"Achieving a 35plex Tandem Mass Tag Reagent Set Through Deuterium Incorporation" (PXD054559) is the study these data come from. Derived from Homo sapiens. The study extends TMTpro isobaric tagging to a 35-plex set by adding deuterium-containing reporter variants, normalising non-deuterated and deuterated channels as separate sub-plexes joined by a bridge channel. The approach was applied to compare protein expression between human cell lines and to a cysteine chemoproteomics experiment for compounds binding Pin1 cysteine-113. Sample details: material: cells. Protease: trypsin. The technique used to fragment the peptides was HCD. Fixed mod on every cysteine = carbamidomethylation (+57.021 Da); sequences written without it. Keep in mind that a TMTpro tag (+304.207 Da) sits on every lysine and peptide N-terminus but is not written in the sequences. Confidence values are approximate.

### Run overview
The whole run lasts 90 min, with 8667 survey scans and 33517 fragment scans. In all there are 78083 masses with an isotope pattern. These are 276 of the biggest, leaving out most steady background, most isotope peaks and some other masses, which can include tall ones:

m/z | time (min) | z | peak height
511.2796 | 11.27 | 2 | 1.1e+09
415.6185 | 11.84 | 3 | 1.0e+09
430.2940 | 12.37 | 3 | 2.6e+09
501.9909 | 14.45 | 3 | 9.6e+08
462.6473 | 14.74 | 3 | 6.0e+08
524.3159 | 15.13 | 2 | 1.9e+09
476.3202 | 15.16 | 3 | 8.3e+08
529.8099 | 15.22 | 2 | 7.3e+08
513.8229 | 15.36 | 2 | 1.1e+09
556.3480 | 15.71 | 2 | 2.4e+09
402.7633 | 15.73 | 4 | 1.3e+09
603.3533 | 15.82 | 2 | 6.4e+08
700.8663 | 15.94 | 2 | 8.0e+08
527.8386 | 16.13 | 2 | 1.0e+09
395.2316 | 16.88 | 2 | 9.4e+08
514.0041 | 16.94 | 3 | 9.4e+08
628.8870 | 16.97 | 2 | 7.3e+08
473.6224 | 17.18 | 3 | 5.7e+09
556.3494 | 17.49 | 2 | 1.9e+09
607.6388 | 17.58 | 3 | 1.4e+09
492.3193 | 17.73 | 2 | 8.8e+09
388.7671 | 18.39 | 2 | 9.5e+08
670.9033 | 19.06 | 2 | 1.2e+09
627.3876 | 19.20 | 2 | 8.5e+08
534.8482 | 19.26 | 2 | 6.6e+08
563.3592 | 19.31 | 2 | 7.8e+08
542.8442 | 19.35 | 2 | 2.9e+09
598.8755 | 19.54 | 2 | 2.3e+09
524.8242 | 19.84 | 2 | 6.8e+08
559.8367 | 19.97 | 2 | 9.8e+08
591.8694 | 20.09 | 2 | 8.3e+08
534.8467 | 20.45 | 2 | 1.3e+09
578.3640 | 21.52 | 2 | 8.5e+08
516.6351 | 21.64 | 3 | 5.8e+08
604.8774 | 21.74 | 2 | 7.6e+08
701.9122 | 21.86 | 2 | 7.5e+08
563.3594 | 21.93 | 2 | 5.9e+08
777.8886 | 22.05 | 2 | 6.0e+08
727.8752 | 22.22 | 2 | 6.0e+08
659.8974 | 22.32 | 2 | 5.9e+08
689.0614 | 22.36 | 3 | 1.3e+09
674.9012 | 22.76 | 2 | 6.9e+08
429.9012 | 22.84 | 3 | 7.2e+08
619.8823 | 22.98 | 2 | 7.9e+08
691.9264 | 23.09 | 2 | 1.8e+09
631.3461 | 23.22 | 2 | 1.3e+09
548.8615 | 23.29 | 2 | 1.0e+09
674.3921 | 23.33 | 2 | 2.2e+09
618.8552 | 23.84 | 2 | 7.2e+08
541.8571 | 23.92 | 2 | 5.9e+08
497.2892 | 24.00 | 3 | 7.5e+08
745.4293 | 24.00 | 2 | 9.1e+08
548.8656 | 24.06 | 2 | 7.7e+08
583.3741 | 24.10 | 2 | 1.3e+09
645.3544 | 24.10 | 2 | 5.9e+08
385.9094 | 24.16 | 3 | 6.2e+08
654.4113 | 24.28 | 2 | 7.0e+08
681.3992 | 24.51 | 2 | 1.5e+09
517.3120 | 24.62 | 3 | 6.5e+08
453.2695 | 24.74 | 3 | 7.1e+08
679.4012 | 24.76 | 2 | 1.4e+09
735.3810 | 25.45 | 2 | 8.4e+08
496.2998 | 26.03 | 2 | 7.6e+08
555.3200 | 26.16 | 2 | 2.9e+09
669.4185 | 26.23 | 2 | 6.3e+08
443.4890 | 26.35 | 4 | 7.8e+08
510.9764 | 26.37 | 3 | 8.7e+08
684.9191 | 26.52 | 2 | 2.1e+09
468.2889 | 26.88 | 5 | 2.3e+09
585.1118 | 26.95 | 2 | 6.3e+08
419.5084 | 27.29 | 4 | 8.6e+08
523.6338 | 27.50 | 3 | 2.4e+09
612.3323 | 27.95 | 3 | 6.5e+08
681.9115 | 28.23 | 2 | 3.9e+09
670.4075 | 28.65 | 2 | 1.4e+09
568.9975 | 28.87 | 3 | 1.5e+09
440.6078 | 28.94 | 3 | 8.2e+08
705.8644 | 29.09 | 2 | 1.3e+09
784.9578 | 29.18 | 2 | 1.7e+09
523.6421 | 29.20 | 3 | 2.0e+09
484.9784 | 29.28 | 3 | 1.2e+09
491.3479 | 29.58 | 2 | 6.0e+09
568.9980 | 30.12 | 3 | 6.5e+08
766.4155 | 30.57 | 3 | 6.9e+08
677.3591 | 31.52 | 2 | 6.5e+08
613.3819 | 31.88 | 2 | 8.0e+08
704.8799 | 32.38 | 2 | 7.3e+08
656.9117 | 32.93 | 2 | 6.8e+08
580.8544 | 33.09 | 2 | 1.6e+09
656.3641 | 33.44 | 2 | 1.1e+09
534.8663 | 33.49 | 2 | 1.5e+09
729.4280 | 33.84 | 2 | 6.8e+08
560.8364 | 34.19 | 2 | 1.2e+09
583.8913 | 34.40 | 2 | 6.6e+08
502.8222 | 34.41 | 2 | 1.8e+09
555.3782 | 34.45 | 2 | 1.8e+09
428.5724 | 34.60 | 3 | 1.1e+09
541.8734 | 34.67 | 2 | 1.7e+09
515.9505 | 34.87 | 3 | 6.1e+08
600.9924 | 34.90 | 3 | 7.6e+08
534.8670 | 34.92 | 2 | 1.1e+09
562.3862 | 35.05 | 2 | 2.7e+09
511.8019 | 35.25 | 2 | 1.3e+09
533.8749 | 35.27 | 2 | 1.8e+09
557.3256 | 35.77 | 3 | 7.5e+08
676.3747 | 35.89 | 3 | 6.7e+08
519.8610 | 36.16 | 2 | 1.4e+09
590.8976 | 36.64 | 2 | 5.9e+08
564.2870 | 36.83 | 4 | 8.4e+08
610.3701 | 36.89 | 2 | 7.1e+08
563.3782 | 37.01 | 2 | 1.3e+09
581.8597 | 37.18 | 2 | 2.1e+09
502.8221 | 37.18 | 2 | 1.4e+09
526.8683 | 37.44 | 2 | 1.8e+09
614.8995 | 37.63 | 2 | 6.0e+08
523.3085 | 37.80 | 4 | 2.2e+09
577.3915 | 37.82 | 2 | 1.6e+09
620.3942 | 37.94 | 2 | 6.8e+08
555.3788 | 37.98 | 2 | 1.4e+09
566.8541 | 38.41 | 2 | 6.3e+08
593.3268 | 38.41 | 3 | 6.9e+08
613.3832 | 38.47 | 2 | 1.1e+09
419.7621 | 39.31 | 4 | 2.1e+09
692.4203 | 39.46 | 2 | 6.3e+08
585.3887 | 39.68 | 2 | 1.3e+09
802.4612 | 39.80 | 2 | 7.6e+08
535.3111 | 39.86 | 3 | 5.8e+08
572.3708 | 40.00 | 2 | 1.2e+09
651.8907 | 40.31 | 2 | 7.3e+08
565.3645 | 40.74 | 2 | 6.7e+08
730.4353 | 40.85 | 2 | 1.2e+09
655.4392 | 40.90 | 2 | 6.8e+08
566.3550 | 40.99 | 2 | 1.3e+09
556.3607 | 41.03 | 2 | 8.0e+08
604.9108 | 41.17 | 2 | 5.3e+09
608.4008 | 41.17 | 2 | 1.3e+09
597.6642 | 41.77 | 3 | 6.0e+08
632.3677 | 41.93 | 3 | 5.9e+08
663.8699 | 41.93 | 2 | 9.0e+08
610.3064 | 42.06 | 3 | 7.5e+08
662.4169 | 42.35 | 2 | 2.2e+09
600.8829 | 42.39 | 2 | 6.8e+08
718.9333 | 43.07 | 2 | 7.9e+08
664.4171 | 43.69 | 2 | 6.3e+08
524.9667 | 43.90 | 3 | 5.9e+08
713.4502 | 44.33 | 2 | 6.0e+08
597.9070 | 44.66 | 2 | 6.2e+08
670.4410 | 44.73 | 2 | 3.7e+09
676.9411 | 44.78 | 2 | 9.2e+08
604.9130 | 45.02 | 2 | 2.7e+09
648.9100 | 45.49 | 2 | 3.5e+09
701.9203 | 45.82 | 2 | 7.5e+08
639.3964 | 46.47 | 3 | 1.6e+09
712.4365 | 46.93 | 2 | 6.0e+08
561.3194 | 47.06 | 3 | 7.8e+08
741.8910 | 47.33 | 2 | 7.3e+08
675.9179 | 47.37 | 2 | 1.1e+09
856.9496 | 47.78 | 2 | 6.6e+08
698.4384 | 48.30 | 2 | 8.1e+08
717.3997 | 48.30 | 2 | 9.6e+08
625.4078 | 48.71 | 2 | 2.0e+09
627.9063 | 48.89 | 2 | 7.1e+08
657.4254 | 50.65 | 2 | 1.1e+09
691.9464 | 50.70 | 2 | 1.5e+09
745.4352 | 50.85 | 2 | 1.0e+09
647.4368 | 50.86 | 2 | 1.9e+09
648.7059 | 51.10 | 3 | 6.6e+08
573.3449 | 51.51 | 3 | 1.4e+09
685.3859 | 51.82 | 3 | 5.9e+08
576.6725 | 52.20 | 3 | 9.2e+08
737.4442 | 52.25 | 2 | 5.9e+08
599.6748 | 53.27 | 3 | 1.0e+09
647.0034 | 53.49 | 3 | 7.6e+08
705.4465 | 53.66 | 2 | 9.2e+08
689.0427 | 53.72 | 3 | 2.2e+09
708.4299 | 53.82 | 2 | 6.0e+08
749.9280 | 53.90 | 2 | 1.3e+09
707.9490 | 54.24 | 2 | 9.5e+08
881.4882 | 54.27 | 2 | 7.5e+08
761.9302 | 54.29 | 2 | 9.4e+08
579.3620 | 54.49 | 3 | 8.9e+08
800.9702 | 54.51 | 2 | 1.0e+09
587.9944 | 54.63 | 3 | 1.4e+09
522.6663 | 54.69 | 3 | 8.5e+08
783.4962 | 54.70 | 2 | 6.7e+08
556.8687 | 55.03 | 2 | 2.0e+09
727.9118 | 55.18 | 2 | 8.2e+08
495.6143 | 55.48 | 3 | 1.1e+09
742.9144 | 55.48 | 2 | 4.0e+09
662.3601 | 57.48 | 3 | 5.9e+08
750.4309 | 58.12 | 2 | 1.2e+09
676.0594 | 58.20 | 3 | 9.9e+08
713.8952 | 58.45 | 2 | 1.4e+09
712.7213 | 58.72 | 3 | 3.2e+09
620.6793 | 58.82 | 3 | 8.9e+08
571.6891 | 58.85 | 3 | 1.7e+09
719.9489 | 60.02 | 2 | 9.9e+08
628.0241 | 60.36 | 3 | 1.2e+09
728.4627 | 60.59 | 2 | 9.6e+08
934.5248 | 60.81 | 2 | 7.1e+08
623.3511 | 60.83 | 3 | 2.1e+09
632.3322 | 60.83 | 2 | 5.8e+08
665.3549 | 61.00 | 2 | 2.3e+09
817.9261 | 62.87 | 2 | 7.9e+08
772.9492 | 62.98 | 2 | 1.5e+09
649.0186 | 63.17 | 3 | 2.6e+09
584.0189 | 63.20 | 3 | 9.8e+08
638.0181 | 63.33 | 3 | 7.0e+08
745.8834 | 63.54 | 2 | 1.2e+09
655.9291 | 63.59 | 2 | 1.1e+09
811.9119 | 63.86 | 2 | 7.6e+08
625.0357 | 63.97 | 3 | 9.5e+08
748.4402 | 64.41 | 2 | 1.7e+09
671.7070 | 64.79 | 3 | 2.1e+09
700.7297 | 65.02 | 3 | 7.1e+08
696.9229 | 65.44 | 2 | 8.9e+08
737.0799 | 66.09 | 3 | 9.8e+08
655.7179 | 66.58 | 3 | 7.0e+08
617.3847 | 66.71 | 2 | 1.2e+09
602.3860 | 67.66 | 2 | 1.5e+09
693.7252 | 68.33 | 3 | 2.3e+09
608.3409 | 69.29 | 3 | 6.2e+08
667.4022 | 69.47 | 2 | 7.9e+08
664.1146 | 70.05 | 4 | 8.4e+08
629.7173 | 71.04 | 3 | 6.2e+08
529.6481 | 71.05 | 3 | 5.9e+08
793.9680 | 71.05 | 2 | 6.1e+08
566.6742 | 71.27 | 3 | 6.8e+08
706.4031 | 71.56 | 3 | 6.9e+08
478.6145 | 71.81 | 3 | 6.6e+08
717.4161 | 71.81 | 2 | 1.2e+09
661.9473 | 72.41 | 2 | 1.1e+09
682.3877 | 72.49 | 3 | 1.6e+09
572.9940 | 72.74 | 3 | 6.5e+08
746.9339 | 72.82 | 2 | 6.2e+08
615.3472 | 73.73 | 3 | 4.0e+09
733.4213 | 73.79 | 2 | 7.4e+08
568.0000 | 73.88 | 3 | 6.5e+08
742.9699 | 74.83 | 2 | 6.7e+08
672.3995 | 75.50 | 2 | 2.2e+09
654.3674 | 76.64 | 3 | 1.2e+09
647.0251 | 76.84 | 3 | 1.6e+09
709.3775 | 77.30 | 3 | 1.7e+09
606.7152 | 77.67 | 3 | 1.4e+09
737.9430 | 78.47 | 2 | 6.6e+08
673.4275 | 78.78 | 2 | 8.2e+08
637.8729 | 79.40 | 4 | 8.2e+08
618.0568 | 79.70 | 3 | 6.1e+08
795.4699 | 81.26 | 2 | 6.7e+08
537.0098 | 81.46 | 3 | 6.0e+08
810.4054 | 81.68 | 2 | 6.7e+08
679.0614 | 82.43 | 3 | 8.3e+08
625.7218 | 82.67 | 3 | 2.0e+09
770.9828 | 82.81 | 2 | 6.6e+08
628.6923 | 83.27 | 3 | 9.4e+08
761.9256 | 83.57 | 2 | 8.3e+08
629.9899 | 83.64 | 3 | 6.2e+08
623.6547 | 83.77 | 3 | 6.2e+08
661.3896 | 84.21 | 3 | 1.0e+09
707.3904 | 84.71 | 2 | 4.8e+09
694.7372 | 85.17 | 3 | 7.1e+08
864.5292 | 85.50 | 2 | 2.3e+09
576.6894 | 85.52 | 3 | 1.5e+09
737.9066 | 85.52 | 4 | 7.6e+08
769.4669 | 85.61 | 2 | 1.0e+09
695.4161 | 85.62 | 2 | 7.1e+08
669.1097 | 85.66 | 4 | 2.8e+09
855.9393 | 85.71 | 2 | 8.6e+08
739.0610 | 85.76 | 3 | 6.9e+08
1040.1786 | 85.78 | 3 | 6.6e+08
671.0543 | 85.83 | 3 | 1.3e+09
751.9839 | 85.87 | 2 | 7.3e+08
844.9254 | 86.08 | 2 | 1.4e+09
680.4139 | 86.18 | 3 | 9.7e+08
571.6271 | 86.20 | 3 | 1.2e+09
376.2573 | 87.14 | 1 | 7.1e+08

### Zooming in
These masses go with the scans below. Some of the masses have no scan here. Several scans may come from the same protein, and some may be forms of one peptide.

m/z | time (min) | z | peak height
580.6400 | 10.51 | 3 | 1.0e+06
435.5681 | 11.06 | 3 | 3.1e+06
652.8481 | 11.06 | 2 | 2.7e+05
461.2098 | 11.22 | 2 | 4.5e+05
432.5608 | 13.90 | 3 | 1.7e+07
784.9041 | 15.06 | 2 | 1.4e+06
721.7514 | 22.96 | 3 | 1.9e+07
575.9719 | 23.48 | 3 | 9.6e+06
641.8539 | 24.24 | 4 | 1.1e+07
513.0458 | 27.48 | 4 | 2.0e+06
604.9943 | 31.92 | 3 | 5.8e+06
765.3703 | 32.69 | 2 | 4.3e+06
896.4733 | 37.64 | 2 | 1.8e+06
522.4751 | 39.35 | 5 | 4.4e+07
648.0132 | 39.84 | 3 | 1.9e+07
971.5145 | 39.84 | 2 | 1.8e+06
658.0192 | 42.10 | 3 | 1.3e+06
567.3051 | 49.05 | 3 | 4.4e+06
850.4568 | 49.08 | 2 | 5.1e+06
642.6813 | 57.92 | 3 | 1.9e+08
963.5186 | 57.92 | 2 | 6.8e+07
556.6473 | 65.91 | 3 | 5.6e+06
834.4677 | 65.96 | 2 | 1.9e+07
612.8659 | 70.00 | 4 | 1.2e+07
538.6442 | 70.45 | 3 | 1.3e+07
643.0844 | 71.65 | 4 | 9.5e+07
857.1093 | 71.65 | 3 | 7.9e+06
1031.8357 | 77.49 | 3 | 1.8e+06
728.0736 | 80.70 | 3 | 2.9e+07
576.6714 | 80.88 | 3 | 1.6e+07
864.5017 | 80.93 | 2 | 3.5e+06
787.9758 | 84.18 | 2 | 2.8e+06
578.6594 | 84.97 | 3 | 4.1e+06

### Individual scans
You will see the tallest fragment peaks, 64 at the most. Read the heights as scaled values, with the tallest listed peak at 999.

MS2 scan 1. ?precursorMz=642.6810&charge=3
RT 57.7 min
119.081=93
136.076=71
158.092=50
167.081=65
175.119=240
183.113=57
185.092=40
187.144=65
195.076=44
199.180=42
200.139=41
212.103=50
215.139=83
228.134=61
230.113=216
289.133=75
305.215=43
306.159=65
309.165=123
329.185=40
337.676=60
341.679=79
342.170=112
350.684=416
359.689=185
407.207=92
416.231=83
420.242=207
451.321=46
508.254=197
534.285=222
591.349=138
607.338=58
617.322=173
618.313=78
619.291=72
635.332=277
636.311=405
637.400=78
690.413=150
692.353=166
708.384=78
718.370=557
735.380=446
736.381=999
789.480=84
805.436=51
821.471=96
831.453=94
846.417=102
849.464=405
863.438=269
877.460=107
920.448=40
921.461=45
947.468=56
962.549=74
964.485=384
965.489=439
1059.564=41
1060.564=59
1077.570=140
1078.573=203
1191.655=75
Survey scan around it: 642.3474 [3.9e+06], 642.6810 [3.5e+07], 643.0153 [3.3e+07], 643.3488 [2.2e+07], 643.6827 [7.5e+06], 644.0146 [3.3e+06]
Fragment assignments: y1-NH3 at 158.092; y1 at 175.119; internal TL-CO at 187.144; internal QV-CO at 200.139; internal TQ-H2O at 212.103; internal TL at 215.139; internal QV at 228.134; internal TQ at 230.113; y2-NH3 at 289.133; cleaved tag at 305.215; y2 at 306.159; y3 at 407.207; b1 at 420.242; y4 at 508.254; b2 at 534.285; a3 at 607.338; b3-H2O at 617.322; y5-NH3 at 619.291; b3 at 635.332; y5 at 636.311; a4 at 708.384; b4-H2O at 718.370; y6 at 735.380; b4 at 736.381; a5 at 821.471; b5-H2O at 831.453; y7-NH3 at 846.417; b5 at 849.464; y7 at 863.438; y8-NH3 at 947.468; b6 at 962.549; y8 at 964.485; y8 iso1 at 965.489; y9-H2O at 1059.564; y9 at 1077.570; b8 at 1191.655
Interpretation: DNTTLLTQVQTTMR
Probability correct: 0.99

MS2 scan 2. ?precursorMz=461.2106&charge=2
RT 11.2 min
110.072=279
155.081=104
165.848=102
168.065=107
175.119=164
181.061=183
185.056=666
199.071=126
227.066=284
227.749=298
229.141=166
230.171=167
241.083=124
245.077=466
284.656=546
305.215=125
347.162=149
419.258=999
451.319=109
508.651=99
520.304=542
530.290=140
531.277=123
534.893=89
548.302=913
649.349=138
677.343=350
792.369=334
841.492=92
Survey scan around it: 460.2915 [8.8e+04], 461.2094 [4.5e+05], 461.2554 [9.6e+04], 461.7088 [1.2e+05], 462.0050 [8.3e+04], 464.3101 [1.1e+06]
Fragment assignments: none made
Interpretation: no reliable match

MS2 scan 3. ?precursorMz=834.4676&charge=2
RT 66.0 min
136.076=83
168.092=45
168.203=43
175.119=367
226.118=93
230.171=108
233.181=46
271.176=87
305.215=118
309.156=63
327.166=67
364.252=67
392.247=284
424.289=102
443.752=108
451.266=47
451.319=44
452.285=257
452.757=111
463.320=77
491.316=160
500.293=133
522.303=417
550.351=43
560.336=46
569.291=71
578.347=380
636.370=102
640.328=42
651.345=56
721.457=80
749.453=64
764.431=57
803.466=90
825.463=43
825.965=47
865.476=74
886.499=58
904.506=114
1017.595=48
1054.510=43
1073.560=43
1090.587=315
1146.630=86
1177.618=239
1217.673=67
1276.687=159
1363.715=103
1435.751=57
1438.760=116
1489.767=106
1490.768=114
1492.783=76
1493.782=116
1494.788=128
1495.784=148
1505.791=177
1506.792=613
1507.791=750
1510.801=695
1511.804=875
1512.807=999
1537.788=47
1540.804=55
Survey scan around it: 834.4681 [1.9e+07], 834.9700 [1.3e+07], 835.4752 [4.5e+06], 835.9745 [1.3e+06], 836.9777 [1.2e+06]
Fragment assignments: immonium Y at 136.076; y1 at 175.119; y2-NH3 at 271.176; cleaved tag at 305.215; internal PQT-H2O at 309.156; internal PQT at 327.166; a1 at 364.252; b1 at 392.247; y3 at 451.266; a2 at 463.320; b2 at 491.316; y4 at 522.303; a3 at 550.351; b3-H2O at 560.336; internal PQTLE at 569.291; b3 at 578.347; internal PQTLEA at 640.328; y5 at 651.345; y6 at 764.431; b5 at 803.466; parent-H2O^2 at 825.463; parent-NH3^2 at 825.965; y7 at 865.476; b6-H2O at 886.499; b6 at 904.506; b7 at 1017.595; y9-NH3 at 1073.560; y9 at 1090.587; b8 at 1146.630; y10 at 1177.618; b9 at 1217.673; y11 at 1276.687; b10-NH3 at 1363.715
Interpretation: SVSPQTLEAYIR
Probability correct: 0.99

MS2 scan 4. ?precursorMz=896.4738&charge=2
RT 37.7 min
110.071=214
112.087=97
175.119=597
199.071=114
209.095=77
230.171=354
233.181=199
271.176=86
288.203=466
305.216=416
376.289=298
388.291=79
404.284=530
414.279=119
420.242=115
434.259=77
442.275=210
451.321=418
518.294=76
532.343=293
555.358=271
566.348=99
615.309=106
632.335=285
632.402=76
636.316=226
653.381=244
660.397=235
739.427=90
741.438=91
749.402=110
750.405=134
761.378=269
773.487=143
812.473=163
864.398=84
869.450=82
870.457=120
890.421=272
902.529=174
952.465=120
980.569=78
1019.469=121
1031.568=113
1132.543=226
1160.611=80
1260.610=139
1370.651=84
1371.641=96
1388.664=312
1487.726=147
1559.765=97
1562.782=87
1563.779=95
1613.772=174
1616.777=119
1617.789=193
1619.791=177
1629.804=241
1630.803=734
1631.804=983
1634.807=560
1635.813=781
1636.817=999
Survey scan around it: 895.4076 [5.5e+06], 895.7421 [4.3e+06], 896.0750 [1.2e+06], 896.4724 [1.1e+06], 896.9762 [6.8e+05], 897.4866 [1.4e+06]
Fragment assignments: immonium R-NH3 at 112.087; y1 at 175.119; y2-NH3 at 271.176; y2 at 288.203; cleaved tag at 305.216; a1 at 376.289; b1 at 404.284; y4 at 518.294; b2 at 532.343; y5-NH3 at 615.309; y5 at 632.335; a3 at 632.402; b3 at 660.397; y6 at 761.378; b4 at 773.487; y7 at 890.421; b5 at 902.529; y8 at 1019.469; b6 at 1031.568; y9 at 1132.543; b7 at 1160.611; y10 at 1260.610; y11-H2O at 1370.651; y11-NH3 at 1371.641; y11 at 1388.664; b10-NH3 at 1487.726
Interpretation: VQQLEEENTELR
Probability correct: 0.99

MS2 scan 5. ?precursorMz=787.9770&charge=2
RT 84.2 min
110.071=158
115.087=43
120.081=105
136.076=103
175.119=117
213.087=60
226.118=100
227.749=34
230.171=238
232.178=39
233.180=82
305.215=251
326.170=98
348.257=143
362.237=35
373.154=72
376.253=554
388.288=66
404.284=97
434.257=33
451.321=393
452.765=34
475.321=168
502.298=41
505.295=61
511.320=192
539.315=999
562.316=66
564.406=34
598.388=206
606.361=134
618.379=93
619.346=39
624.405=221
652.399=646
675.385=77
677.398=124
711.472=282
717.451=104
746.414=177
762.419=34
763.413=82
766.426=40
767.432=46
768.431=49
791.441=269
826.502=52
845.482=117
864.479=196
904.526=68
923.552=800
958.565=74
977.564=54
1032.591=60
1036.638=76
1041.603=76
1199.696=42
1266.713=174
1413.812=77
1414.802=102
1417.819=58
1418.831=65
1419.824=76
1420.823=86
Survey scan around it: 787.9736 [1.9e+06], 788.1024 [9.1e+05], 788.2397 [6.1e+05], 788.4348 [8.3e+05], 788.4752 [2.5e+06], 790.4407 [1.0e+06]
Fragment assignments: immonium F at 120.081; immonium Y at 136.076; internal PD at 213.087; cleaved tag at 305.215; internal IPD at 326.170; a1 at 348.257; b1 at 376.253; y1 at 451.321; a2 at 511.320; b2 at 539.315; y2 at 598.388; a3 at 624.405; b3 at 652.399; y3 at 711.472; y4 at 826.502; b5 at 864.479; y5 at 923.552; b6 at 977.564; y6 at 1036.638; y7 at 1199.696
Interpretation: AYIPDLFK
Probability correct: 0.99

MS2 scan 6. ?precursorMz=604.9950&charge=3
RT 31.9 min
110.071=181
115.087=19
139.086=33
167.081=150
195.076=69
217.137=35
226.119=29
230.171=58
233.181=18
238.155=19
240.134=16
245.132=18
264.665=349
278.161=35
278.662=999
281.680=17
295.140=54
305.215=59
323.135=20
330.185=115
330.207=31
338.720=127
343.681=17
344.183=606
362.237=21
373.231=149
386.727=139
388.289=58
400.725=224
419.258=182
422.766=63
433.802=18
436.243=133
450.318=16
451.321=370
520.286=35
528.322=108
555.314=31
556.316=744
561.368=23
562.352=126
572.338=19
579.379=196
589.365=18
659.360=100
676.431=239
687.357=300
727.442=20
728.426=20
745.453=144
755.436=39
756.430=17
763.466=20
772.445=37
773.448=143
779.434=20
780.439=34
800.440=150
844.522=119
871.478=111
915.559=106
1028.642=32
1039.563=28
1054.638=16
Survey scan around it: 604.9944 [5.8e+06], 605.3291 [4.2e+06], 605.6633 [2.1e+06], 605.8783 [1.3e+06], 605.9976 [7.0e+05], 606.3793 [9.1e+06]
Fragment assignments: none made
Interpretation: no reliable match

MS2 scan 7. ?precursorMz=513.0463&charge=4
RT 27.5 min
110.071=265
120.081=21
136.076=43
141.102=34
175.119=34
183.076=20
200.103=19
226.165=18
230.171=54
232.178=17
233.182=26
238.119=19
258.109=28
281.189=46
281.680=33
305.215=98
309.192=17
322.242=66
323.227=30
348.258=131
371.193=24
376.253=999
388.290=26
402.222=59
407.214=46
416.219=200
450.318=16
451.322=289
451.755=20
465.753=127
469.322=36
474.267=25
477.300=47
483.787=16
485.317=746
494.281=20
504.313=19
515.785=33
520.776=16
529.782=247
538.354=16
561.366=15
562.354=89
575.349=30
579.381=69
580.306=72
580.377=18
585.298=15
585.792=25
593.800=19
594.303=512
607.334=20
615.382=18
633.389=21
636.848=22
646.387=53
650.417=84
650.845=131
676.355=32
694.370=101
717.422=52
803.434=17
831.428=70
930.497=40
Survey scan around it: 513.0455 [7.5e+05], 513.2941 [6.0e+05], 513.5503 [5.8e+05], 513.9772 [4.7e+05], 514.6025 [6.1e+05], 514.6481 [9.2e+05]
Fragment assignments: immonium H at 110.071; internal AQ at 200.103; y1^2 at 226.165; internal QE at 258.109; y2-NH3^2 at 281.680; cleaved tag at 305.215; internal QEL at 371.193; b5-H2O^2 at 407.214; b5^2 at 416.219; y1 at 451.322; b6^2 at 465.753; b7-H2O^2 at 520.776; b7^2 at 529.782; y2-H2O at 561.366; y2-NH3 at 562.354; y2 at 579.381; b8-H2O^2 at 585.298; b8-NH3^2 at 585.792; b8^2 at 594.303; b3 at 607.334; y3-NH3 at 633.389; y3 at 650.417; b9^2 at 650.845; b4-H2O at 676.355; b4 at 694.370; a5 at 803.434; b5 at 831.428; b6 at 930.497
Interpretation: NTSSHVQELVAQK
Probability correct: 0.99

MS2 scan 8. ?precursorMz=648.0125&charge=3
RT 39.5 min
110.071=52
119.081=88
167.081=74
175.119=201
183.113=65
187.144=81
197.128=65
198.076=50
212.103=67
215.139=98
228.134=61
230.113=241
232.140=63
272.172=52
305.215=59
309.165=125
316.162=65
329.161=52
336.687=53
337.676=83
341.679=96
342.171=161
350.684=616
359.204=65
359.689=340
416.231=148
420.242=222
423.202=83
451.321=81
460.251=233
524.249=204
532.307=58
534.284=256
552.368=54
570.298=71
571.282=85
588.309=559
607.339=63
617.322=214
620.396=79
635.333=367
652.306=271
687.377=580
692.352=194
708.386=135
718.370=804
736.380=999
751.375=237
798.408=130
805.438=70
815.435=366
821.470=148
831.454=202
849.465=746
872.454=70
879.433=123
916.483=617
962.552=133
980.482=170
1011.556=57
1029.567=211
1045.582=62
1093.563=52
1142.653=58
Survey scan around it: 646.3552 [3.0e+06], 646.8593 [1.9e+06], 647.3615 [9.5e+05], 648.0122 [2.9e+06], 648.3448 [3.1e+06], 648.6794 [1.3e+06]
Against scan 1, this peptide measures about 15.99 Da heavier. Recurring here: scan 1's b1, b2, b3, b4, b5, b6 and y1. Moved by the same mass: scan 1's y3 to 423.202, y4 to 524.249, y5 to 652.306, y6 to 751.375, y7 to 879.433.
Fragment assignments: y1 at 175.119; internal TL-CO at 187.144; internal TL-H2O at 197.128; y3^2 at 212.103; internal TL at 215.139; internal QV at 228.134; internal TQ at 230.113; cleaved tag at 305.215; y3-CH4SO at 359.204; b1 at 420.242; y3 at 423.202; y4-CH4SO at 460.251; y4 at 524.249; b2 at 534.284; y5-CH4SO at 588.309; a3 at 607.339; b3-H2O at 617.322; b3 at 635.333; y5 at 652.306; y6-CH4SO at 687.377; a4 at 708.386; b4-H2O at 718.370; b4 at 736.380; y6 at 751.375; y7-CH4SO at 815.435; a5 at 821.470; b5-H2O at 831.454; b5 at 849.465; y7 at 879.433; y8-CH4SO at 916.483; b6 at 962.552; y8 at 980.482; y9-CH4SO at 1029.567; b7-H2O at 1045.582; y9 at 1093.563; y10-CH4SO at 1142.653
Interpretation: DNTTLLTQVQTTM[+15.9949]R
Probability correct: 0.99

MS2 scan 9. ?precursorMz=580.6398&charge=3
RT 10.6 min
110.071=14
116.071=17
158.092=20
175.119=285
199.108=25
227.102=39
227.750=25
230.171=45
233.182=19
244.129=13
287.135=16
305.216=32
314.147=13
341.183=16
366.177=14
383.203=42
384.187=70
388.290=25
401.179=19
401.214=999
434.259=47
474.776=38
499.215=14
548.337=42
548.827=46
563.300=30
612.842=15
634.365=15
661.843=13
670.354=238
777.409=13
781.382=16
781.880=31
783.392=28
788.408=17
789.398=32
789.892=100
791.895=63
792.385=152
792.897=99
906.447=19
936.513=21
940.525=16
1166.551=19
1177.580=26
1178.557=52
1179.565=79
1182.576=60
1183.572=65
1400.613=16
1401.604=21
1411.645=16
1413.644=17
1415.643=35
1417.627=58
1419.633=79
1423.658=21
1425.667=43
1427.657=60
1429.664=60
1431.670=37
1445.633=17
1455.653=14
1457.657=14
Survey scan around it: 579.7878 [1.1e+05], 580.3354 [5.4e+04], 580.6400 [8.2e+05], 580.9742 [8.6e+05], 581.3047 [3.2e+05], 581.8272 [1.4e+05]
Fragment assignments: y1-NH3 at 158.092; y1 at 175.119; internal PE-CO at 199.108; internal PE at 227.102; y2-NH3 at 287.135; cleaved tag at 305.216; y3-H2O at 383.203; y3-NH3 at 384.187; y3 at 401.214; b1 at 434.259; y5^2 at 474.776; y4-NH3 at 499.215; internal DK at 548.337; b2 at 563.300; b5^2 at 612.842; b6-NH3^2 at 661.843; b6^2 at 670.354; internal NDKD at 777.409; b8^2 at 783.392
Interpretation: EENDKDPER
Probability correct: 0.99

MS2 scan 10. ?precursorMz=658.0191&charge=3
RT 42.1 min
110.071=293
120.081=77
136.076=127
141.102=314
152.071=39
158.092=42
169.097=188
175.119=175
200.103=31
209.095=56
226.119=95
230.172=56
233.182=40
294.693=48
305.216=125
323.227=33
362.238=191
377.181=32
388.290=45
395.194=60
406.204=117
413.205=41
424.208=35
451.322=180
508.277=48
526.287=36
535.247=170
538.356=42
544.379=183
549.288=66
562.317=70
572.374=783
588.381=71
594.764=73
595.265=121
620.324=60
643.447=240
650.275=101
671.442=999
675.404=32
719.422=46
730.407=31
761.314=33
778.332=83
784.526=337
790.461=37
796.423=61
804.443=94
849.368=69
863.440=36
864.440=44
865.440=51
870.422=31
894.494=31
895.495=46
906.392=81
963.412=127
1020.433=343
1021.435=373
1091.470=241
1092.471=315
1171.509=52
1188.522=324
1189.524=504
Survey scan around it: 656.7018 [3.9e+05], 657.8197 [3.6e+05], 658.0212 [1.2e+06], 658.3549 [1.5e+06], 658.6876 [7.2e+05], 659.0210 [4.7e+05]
Fragment assignments: internal PA-CO at 141.102; y1-NH3 at 158.092; internal PA at 169.097; y1 at 175.119; internal AQ at 200.103; internal PAG at 226.119; cleaved tag at 305.216; b1 at 362.238; y4 at 406.204; y5 at 535.247; a3 at 544.379; b3 at 572.374; y13^2 at 594.764; a4 at 643.447; y6 at 650.275; b4 at 671.442; y7 at 778.332; b5 at 784.526; y8 at 849.368; y9 at 906.392; y10 at 963.412; y11 at 1020.433; y11 iso1 at 1021.435; y12 at 1091.470; y12 iso1 at 1092.471; y13 at 1188.522
Interpretation: GPLVLPAGGGAQDESGSR
Probability correct: 0.99

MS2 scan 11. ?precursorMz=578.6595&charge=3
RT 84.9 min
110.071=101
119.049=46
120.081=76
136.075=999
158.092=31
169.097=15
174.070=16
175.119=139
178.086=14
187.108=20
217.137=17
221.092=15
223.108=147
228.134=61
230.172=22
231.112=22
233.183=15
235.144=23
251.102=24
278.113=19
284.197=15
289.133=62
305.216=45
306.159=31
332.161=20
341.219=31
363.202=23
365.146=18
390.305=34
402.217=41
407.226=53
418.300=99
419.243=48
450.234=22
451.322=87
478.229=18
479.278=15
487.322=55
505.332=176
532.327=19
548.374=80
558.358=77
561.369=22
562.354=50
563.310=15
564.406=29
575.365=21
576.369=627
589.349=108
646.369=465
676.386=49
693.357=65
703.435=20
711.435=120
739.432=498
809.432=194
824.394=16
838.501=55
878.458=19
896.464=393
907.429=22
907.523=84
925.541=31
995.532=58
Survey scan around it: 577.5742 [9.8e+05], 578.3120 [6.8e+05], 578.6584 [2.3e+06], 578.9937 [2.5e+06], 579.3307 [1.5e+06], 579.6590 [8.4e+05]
Fragment assignments: immonium Y at 136.075; y1-NH3 at 158.092; internal VS-H2O at 169.097; y1 at 175.119; internal VS at 187.108; internal YG at 221.092; internal SY-CO at 223.108; internal GGL at 228.134; internal SY at 251.102; internal YGG at 278.113; internal GLL at 284.197; y2-NH3 at 289.133; cleaved tag at 305.216; y2 at 306.159; internal GGLL at 341.219; internal SYGG at 365.146; a1 at 390.305; y3-NH3 at 402.217; b1 at 418.300; y3 at 419.243; b2-H2O at 487.322; b2 at 505.332; y4 at 532.327; a3 at 548.374; b3-H2O at 558.358; b3 at 576.369; y5 at 589.349; y6 at 646.369; a4 at 711.435; b4 at 739.432; y7 at 809.432; b5 at 838.501; y8-H2O at 878.458; y8 at 896.464; b6-H2O at 907.523; b6 at 925.541; y9 at 995.532
Interpretation: LSAYVSYGGLLMR
Probability correct: 0.99

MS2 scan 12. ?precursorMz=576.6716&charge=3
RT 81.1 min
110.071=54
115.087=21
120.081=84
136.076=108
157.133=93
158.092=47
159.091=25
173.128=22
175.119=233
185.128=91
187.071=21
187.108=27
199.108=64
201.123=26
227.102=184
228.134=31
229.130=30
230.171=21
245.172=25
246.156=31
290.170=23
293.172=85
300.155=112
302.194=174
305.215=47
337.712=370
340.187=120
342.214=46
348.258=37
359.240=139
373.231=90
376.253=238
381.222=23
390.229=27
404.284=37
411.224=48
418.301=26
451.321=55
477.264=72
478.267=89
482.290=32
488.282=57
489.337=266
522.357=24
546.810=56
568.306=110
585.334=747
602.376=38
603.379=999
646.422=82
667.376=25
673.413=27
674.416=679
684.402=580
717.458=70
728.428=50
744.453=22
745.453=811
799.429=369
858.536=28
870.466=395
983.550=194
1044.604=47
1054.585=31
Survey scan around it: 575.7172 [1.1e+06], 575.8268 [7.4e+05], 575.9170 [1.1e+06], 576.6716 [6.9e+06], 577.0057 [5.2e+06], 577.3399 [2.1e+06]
Fragment assignments: internal AL-CO at 157.133; y1-NH3 at 158.092; y1 at 175.119; internal AL at 185.128; internal AD at 187.071; internal PE-CO at 199.108; internal PE at 227.102; internal LN at 228.134; y2-NH3 at 229.130; y2 at 246.156; y5^2 at 293.172; internal LAD at 300.155; cleaved tag at 305.215; internal PEL at 340.187; y3-NH3 at 342.214; a1 at 348.258; y3 at 359.240; b1 at 376.253; internal PELA at 411.224; y4 at 488.282; b2 at 489.337; y5-NH3 at 568.306; y5 at 585.334; b3 at 603.379; a4 at 646.422; y6-NH3 at 667.376; b4 at 674.416; y6 at 684.402; a5 at 717.458; b5-NH3 at 728.428; b5 at 745.453; y7 at 799.429; b6 at 858.536; y8 at 870.466; y9 at 983.550; b8 at 1044.604; y10 at 1054.585
Interpretation: ALNAALADVPELAR
Probability correct: 0.99

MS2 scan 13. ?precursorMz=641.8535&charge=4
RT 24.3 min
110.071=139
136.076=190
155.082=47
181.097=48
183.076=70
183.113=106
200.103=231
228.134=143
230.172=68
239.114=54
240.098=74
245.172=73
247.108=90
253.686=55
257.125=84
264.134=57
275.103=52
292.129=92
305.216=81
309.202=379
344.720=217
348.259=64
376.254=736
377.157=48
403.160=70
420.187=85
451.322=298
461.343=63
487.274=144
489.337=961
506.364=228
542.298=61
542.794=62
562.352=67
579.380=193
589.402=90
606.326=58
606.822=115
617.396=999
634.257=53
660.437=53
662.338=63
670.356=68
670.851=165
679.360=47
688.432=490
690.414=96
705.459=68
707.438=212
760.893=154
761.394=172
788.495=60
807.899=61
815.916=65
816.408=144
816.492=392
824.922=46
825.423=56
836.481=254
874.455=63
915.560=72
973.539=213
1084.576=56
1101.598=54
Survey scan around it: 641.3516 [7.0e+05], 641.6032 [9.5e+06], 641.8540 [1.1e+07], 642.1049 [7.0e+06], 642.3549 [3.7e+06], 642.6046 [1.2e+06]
Fragment assignments: immonium H at 110.071; immonium Y at 136.076; internal QA at 200.103; internal QV at 228.134; internal QQ at 257.125; internal QY-CO at 264.134; internal QY at 292.129; cleaved tag at 305.216; a1 at 348.259; b1 at 376.254; internal QYQ at 420.187; y1 at 451.322; a2 at 461.343; y5^2 at 487.274; b2 at 489.337; y6-H2O^2 at 542.298; y6-NH3^2 at 542.794; y2-NH3 at 562.352; y2 at 579.380; a3 at 589.402; y7-H2O^2 at 606.326; y7-NH3^2 at 606.822; b3 at 617.396; a4 at 660.437; y8-H2O^2 at 670.356; y8-NH3^2 at 670.851; y8^2 at 679.360; b4 at 688.432; y3-NH3 at 690.414; y3 at 707.438; y9^2 at 760.893; y9^2 iso1 at 761.394; a5 at 788.495; y10-H2O^2 at 815.916; y10-NH3^2 at 816.408; b5 at 816.492; y10^2 at 824.922; y10^2 iso1 at 825.423; y4 at 836.481; y11^2 at 874.455; b6 at 915.560; y5 at 973.539; y6-NH3 at 1084.576; y6 at 1101.598
Interpretation: ALQAQVQYQQQHEQQK as its M+1 isotope
Probability correct: 0.99

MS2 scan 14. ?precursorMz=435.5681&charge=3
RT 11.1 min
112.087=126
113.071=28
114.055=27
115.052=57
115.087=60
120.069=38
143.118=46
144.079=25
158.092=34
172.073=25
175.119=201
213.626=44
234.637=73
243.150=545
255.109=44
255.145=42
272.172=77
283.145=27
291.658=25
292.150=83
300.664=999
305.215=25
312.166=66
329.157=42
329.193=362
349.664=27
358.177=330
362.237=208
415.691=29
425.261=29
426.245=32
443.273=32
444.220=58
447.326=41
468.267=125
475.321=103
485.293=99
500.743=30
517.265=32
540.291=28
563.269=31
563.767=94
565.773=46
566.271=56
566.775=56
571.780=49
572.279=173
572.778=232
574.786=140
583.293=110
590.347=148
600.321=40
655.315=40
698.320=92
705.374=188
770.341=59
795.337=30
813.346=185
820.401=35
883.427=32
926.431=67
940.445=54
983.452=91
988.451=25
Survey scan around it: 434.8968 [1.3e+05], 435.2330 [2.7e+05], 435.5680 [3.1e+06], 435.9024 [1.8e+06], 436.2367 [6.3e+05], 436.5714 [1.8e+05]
Fragment assignments: immonium R-NH3 at 112.087; y1-NH3 at 158.092; y1 at 175.119; y4-NH3^2 at 234.637; y4^2 at 243.150; y2-NH3 at 255.145; y2 at 272.172; y5-H2O^2 at 291.658; y5-NH3^2 at 292.150; y5^2 at 300.664; cleaved tag at 305.215; y3-NH3 at 312.166; internal DRG at 329.157; y3 at 329.193; y6-NH3^2 at 349.664; y6^2 at 358.177; b1 at 362.237; y7^2 at 415.691; a2 at 447.326; y4-NH3 at 468.267; b2 at 475.321; y4 at 485.293; b7^2 at 517.265; y5-NH3 at 583.293; b3 at 590.347; y5 at 600.321; y6-NH3 at 698.320; b4 at 705.374; y7-NH3 at 813.346; b5 at 820.401; y8-NH3 at 926.431
Interpretation: GLDDDRGPR
Probability correct: 0.99

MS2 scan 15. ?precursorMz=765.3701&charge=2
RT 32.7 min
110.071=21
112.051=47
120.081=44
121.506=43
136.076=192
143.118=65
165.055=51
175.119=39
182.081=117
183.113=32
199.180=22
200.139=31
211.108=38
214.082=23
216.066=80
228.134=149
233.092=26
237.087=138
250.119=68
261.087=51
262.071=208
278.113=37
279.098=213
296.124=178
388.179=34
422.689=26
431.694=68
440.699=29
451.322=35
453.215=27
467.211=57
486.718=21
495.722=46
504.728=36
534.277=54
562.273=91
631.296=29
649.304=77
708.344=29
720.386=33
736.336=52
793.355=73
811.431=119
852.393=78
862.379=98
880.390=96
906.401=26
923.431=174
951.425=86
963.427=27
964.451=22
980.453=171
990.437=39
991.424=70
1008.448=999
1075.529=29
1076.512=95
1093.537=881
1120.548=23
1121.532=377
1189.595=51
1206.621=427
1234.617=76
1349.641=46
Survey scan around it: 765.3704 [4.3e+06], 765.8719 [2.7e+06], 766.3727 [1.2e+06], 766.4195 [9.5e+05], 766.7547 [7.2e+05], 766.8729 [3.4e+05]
Fragment assignments: none made
Interpretation: no peptide assigned

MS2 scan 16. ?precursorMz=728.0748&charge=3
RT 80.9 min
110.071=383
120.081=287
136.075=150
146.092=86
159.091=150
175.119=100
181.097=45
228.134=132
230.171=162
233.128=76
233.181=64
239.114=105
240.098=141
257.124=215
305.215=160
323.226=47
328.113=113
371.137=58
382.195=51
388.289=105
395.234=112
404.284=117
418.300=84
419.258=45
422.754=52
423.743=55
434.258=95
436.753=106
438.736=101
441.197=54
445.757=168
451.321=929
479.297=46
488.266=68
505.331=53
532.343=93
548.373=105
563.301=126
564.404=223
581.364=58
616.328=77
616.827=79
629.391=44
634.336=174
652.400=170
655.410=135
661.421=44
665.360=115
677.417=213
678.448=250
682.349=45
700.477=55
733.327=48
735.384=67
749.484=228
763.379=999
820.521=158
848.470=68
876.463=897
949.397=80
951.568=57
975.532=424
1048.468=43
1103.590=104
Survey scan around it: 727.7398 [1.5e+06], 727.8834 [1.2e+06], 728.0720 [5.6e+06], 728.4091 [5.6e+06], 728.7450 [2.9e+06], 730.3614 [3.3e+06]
Fragment assignments: internal VQ at 228.134; internal QQ at 257.124; cleaved tag at 305.215; b1 at 434.258; y1 at 451.321; b2 at 563.301; y2 at 564.404; b3-H2O at 616.328; b3 at 634.336; y3-NH3 at 661.421; y3 at 678.448; a4 at 735.384; y4 at 749.484; b4 at 763.379; y5 at 820.521; a5 at 848.470; b5 at 876.463; y6 at 951.568; b6 at 975.532; b7 at 1103.590
Interpretation: EEAELVQQMAANIK
Probability correct: 0.99

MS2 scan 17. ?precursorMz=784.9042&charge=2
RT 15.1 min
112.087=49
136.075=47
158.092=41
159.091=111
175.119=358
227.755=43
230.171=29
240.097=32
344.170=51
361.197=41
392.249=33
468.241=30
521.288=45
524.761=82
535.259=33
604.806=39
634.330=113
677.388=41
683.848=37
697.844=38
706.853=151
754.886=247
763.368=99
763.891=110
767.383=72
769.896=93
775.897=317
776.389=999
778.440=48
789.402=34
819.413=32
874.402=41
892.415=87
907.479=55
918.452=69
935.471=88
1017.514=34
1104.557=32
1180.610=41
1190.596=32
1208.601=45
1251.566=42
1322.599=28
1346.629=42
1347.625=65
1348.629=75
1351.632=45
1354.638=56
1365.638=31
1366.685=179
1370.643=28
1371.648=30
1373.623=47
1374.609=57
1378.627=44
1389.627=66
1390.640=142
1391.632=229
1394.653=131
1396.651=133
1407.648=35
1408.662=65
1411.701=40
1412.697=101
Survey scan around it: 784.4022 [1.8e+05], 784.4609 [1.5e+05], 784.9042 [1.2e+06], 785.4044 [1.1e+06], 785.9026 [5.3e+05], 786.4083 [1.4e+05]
Fragment assignments: immonium R-NH3 at 112.087; y1-NH3 at 158.092; immonium W at 159.091; y1 at 175.119; y2-NH3 at 344.170; y2 at 361.197; b1 at 392.249; b5^2 at 468.241; b2 at 521.288; y8^2 at 524.761; y4 at 535.259; b8^2 at 604.806; y5 at 634.330; b3 at 677.388; b9^2 at 697.844; y6 at 763.368; parent-H2O^2 at 775.897; parent-NH3^2 at 776.389; b4-NH3 at 789.402; y7-H2O at 874.402; y7 at 892.415; a5 at 907.479; b5-NH3 at 918.452; b5 at 935.471; b6-NH3 at 1017.514; b7-NH3 at 1104.557; a8 at 1180.610; b8-H2O at 1190.596; b8 at 1208.601
Interpretation: SEREEVSSWR
Probability correct: 0.99

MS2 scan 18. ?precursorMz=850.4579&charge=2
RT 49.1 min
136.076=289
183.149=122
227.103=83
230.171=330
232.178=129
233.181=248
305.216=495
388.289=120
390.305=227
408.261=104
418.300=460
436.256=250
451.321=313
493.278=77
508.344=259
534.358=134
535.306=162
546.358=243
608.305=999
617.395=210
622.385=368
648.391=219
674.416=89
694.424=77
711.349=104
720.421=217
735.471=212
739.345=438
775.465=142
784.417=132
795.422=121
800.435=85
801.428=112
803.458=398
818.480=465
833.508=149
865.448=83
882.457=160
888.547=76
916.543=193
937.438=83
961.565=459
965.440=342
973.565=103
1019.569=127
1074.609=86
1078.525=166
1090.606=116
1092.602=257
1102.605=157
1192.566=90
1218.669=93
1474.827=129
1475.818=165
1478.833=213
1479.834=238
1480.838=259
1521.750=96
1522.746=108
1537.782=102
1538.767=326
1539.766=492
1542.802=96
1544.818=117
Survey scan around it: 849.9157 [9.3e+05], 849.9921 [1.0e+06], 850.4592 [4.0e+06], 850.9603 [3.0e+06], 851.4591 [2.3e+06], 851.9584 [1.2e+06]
Fragment assignments: cleaved tag at 305.216; a1 at 408.261; b1 at 436.256; y1 at 451.321; b2 at 493.278; y2 at 508.344; b3 at 608.305; y3 at 622.385; a4 at 711.349; y4 at 735.471; b4 at 739.345; y6 at 961.565; b6 at 965.440; b7 at 1078.525; y7 at 1092.602; b8 at 1192.566
Interpretation: MGDMPEINGK
Probability correct: 0.99

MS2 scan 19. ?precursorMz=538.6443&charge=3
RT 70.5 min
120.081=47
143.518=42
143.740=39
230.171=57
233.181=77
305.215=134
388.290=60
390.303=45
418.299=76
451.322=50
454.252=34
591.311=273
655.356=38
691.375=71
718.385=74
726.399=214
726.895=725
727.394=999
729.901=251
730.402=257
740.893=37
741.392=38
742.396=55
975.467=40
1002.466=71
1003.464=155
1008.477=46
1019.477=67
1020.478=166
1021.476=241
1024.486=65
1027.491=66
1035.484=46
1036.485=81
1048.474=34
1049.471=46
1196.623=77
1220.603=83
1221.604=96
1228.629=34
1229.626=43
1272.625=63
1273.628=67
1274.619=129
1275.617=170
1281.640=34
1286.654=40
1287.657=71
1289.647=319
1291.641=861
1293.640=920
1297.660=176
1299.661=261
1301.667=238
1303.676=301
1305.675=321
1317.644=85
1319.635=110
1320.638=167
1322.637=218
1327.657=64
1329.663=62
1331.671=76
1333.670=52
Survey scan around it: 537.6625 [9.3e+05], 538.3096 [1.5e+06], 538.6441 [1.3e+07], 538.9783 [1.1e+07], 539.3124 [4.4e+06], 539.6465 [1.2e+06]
Fragment assignments: none made
Interpretation: no reliable match

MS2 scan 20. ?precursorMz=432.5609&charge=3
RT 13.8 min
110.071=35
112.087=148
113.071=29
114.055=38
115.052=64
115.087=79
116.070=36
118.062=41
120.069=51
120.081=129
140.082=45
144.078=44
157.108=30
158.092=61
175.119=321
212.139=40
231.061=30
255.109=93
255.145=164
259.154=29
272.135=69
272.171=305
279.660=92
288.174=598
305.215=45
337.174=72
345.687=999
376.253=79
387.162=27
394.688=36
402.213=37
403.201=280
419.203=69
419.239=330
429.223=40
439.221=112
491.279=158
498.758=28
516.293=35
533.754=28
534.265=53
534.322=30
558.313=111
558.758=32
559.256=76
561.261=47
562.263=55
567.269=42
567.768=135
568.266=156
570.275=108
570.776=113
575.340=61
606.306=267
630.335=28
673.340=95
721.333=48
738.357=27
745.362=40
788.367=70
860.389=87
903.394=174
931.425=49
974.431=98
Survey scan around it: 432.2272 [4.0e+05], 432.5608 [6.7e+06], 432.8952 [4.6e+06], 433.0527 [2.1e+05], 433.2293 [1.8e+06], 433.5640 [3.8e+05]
Fragment assignments: immonium R-NH3 at 112.087; immonium F at 120.081; y1-H2O at 157.108; y1-NH3 at 158.092; y1 at 175.119; internal DD at 231.061; y2-NH3 at 255.145; internal DR at 272.135; y2 at 272.171; y4-NH3^2 at 279.660; y4^2 at 288.174; cleaved tag at 305.215; y5-NH3^2 at 337.174; y5^2 at 345.687; b1 at 376.253; internal DDR at 387.162; y6-NH3^2 at 394.688; y3-NH3 at 402.213; y6^2 at 403.201; internal DRF at 419.203; y3 at 419.239; b5^2 at 439.221; b2 at 491.279; y4-NH3 at 558.313; y4 at 575.340; b3 at 606.306; y5-NH3 at 673.340; b4 at 721.333; y6-NH3 at 788.367; y7-NH3 at 903.394
Interpretation: ADDDRFPR
Probability correct: 0.99

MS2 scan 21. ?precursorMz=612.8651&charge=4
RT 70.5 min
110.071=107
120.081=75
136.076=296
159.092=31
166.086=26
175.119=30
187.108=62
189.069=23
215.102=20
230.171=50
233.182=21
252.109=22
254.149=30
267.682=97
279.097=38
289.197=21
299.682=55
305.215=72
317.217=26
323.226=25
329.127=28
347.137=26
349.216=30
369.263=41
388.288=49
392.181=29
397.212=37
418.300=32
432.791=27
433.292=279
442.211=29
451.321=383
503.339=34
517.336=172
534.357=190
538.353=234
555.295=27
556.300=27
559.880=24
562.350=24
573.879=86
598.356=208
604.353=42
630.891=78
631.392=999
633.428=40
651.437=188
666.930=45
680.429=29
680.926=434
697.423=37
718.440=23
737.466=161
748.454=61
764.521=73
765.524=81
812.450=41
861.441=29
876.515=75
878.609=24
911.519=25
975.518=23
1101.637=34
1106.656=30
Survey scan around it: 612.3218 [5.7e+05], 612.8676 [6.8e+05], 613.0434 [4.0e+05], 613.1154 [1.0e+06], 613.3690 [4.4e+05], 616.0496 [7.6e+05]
Fragment assignments: immonium Y at 136.076; internal DV-CO at 187.108; internal DV at 215.102; y2-CH4SO^2 at 267.682; internal YD at 279.097; y2^2 at 299.682; cleaved tag at 305.215; y3-CH4SO^2 at 317.217; y3^2 at 349.216; b1^2 at 369.263; internal LYD at 392.181; b2^2 at 433.292; y1 at 451.321; b4^2 at 517.336; y2-CH4SO at 534.357; b5^2 at 573.879; y2 at 598.356; b6^2 at 631.392; y3-CH4SO at 633.428; b7^2 at 680.926; y3 at 697.423; b8^2 at 737.466; y4-CH4SO at 748.454; y4 at 812.450; b10^2 at 876.515; y5-CH4SO at 911.519; y5 at 975.518
Interpretation: KQPALDVLYDVM[+15.9949]K
Probability correct: 0.99

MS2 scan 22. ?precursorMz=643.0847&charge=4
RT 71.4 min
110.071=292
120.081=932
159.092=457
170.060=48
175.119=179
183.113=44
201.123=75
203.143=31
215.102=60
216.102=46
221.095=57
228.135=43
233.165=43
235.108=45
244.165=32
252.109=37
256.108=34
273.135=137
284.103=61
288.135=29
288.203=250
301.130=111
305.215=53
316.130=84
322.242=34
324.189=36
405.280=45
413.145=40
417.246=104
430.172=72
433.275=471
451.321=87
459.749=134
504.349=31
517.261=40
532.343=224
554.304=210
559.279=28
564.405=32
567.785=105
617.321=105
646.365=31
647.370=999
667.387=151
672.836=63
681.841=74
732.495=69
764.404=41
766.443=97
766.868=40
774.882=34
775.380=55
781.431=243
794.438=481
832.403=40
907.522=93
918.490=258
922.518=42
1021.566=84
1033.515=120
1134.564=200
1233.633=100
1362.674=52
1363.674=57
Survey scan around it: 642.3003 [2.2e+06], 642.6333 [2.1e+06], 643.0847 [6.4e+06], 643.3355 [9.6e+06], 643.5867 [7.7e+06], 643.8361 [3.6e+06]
Fragment assignments: immonium H at 110.071; immonium F at 120.081; immonium W at 159.092; y1 at 175.119; internal VT-H2O at 183.113; internal VT at 201.123; internal VD at 215.102; internal LN at 228.135; internal HN at 252.109; internal NW-CO at 273.135; internal WE-CO at 288.135; y2 at 288.203; internal NW at 301.130; cleaved tag at 305.215; internal WE at 316.130; a1 at 405.280; y3 at 417.246; internal NWE at 430.172; b1 at 433.275; y7^2 at 459.749; a2 at 504.349; y8^2 at 517.261; b2 at 532.343; y4 at 554.304; y9-NH3^2 at 559.279; y9^2 at 567.785; y10^2 at 617.321; b3 at 647.370; y5 at 667.387; y11-H2O^2 at 672.836; y11^2 at 681.841; y6-NH3 at 764.404; a4 at 766.443; y12^2 at 774.882; y12^2 iso1 at 775.380; y6 at 781.431; b4 at 794.438; b5 at 907.522; y7 at 918.490; b6 at 1021.566; y8 at 1033.515; y9 at 1134.564; y10 at 1233.633; y11 at 1362.674; y11 iso1 at 1363.674
Interpretation: QVDFLNWEVTDHNLHELR
Probability correct: 0.99

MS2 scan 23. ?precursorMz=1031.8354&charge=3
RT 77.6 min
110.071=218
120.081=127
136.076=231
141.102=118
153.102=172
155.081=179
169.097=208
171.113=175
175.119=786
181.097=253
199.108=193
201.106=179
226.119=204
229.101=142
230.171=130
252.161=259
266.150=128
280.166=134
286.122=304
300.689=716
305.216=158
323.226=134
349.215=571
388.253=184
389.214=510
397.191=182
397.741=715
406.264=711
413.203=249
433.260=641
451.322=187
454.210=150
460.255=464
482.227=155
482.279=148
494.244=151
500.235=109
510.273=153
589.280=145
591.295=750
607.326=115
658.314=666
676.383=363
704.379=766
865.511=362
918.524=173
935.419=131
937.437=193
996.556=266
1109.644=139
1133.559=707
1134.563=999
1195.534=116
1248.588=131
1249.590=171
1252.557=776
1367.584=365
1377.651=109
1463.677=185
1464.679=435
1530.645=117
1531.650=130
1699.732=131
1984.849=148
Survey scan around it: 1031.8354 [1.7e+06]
Fragment assignments: immonium Y at 136.076; y1 at 175.119; internal GPA at 226.119; internal PPA at 266.150; internal PMG at 286.122; cleaved tag at 305.216; y3 at 389.214; internal PPAM at 397.191; b1 at 406.264; internal PMGPA at 454.210; internal PPPPA at 460.255; internal PPPAM at 494.244; internal PPAMI at 510.273; internal PPPPAM at 591.295; internal PPPAMI at 607.326; y6 at 658.314; b6 at 865.511; y9 at 935.419; b7 at 996.556; b8 at 1109.644; y11 at 1195.534; y12 at 1252.557; y13 at 1367.584; y14 at 1530.645; y14 iso1 at 1531.650
Interpretation: TPPPPAMIPMGPAYN[+0.9840]GYPGGYPGDVDR as its M+1 isotope
Probability correct: 0.90

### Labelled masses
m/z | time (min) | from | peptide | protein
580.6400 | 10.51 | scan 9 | EENDKDPER | EIF3A
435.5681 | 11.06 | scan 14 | GLDDDRGPR | EIF3A
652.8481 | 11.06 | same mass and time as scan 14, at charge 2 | GLDDDRGPR | EIF3A
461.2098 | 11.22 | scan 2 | no label | -
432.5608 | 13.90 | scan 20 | ADDDRFPR | EIF3A
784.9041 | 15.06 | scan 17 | SEREEVSSWR | EIF3A
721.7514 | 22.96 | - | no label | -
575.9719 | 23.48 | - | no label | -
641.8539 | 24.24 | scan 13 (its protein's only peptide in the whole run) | ALQAQVQYQQQHEQQK as its M+1 isotope | SASS6 (rests on one peptide)
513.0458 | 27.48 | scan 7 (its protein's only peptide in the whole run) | NTSSHVQELVAQK | RFWD3 (rests on one peptide)
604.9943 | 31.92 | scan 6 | no label | -
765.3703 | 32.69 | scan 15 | no label | -
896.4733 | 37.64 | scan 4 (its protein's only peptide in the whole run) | VQQLEEENTELR | RAB11FIP4 (rests on one peptide)
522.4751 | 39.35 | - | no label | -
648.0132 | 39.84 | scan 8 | DNTTLLTQVQTTM[+15.9949]R | DCTN2
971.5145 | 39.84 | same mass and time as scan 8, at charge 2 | DNTTLLTQVQTTM[+15.9949]R | DCTN2
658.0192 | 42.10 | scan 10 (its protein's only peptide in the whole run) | GPLVLPAGGGAQDESGSR | PWWP3A (rests on one peptide)
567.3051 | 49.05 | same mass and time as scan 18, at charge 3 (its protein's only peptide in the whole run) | MGDMPEINGK | UBP1 (rests on one peptide)
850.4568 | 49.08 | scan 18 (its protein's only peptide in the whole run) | MGDMPEINGK | UBP1 (rests on one peptide)
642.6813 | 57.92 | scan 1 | DNTTLLTQVQTTMR | DCTN2
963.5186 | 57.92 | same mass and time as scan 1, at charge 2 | DNTTLLTQVQTTMR | DCTN2
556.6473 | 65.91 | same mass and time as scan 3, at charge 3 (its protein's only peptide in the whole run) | SVSPQTLEAYIR | SPAST (rests on one peptide)
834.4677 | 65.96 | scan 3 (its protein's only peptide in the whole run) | SVSPQTLEAYIR | SPAST (rests on one peptide)
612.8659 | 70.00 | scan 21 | KQPALDVLYDVM[+15.9949]K | EIF3A
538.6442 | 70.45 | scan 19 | no label | -
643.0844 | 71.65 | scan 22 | QVDFLNWEVTDHNLHELR | IMP3
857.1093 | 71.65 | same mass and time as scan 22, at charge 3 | QVDFLNWEVTDHNLHELR | IMP3
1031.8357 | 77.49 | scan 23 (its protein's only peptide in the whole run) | TPPPPAMIPMGPAYN[+0.9840]GYPGGYPGDVDR as its M+1 isotope | LSR (rests on one peptide)
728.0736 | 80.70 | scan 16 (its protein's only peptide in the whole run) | EEAELVQQMAANIK | TMEM120B (rests on one peptide)
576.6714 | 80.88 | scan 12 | ALNAALADVPELAR | GBE1
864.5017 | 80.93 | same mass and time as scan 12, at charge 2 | ALNAALADVPELAR | GBE1
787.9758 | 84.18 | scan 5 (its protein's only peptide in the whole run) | AYIPDLFK | CHD6 (rests on one peptide)
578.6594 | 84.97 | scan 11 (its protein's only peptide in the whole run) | LSAYVSYGGLLMR | POLR2H (rests on one peptide)

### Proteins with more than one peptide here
- Scans 9, 14, 17, 20 and 21: 5 peptides of Eukaryotic translation initiation factor 3 subunit A (EIF3A, Q14152). These scans cover residues 24-36, 1072-1080, 1152-1159, 1217-1225 and 1302-1311 of its 1382 residues.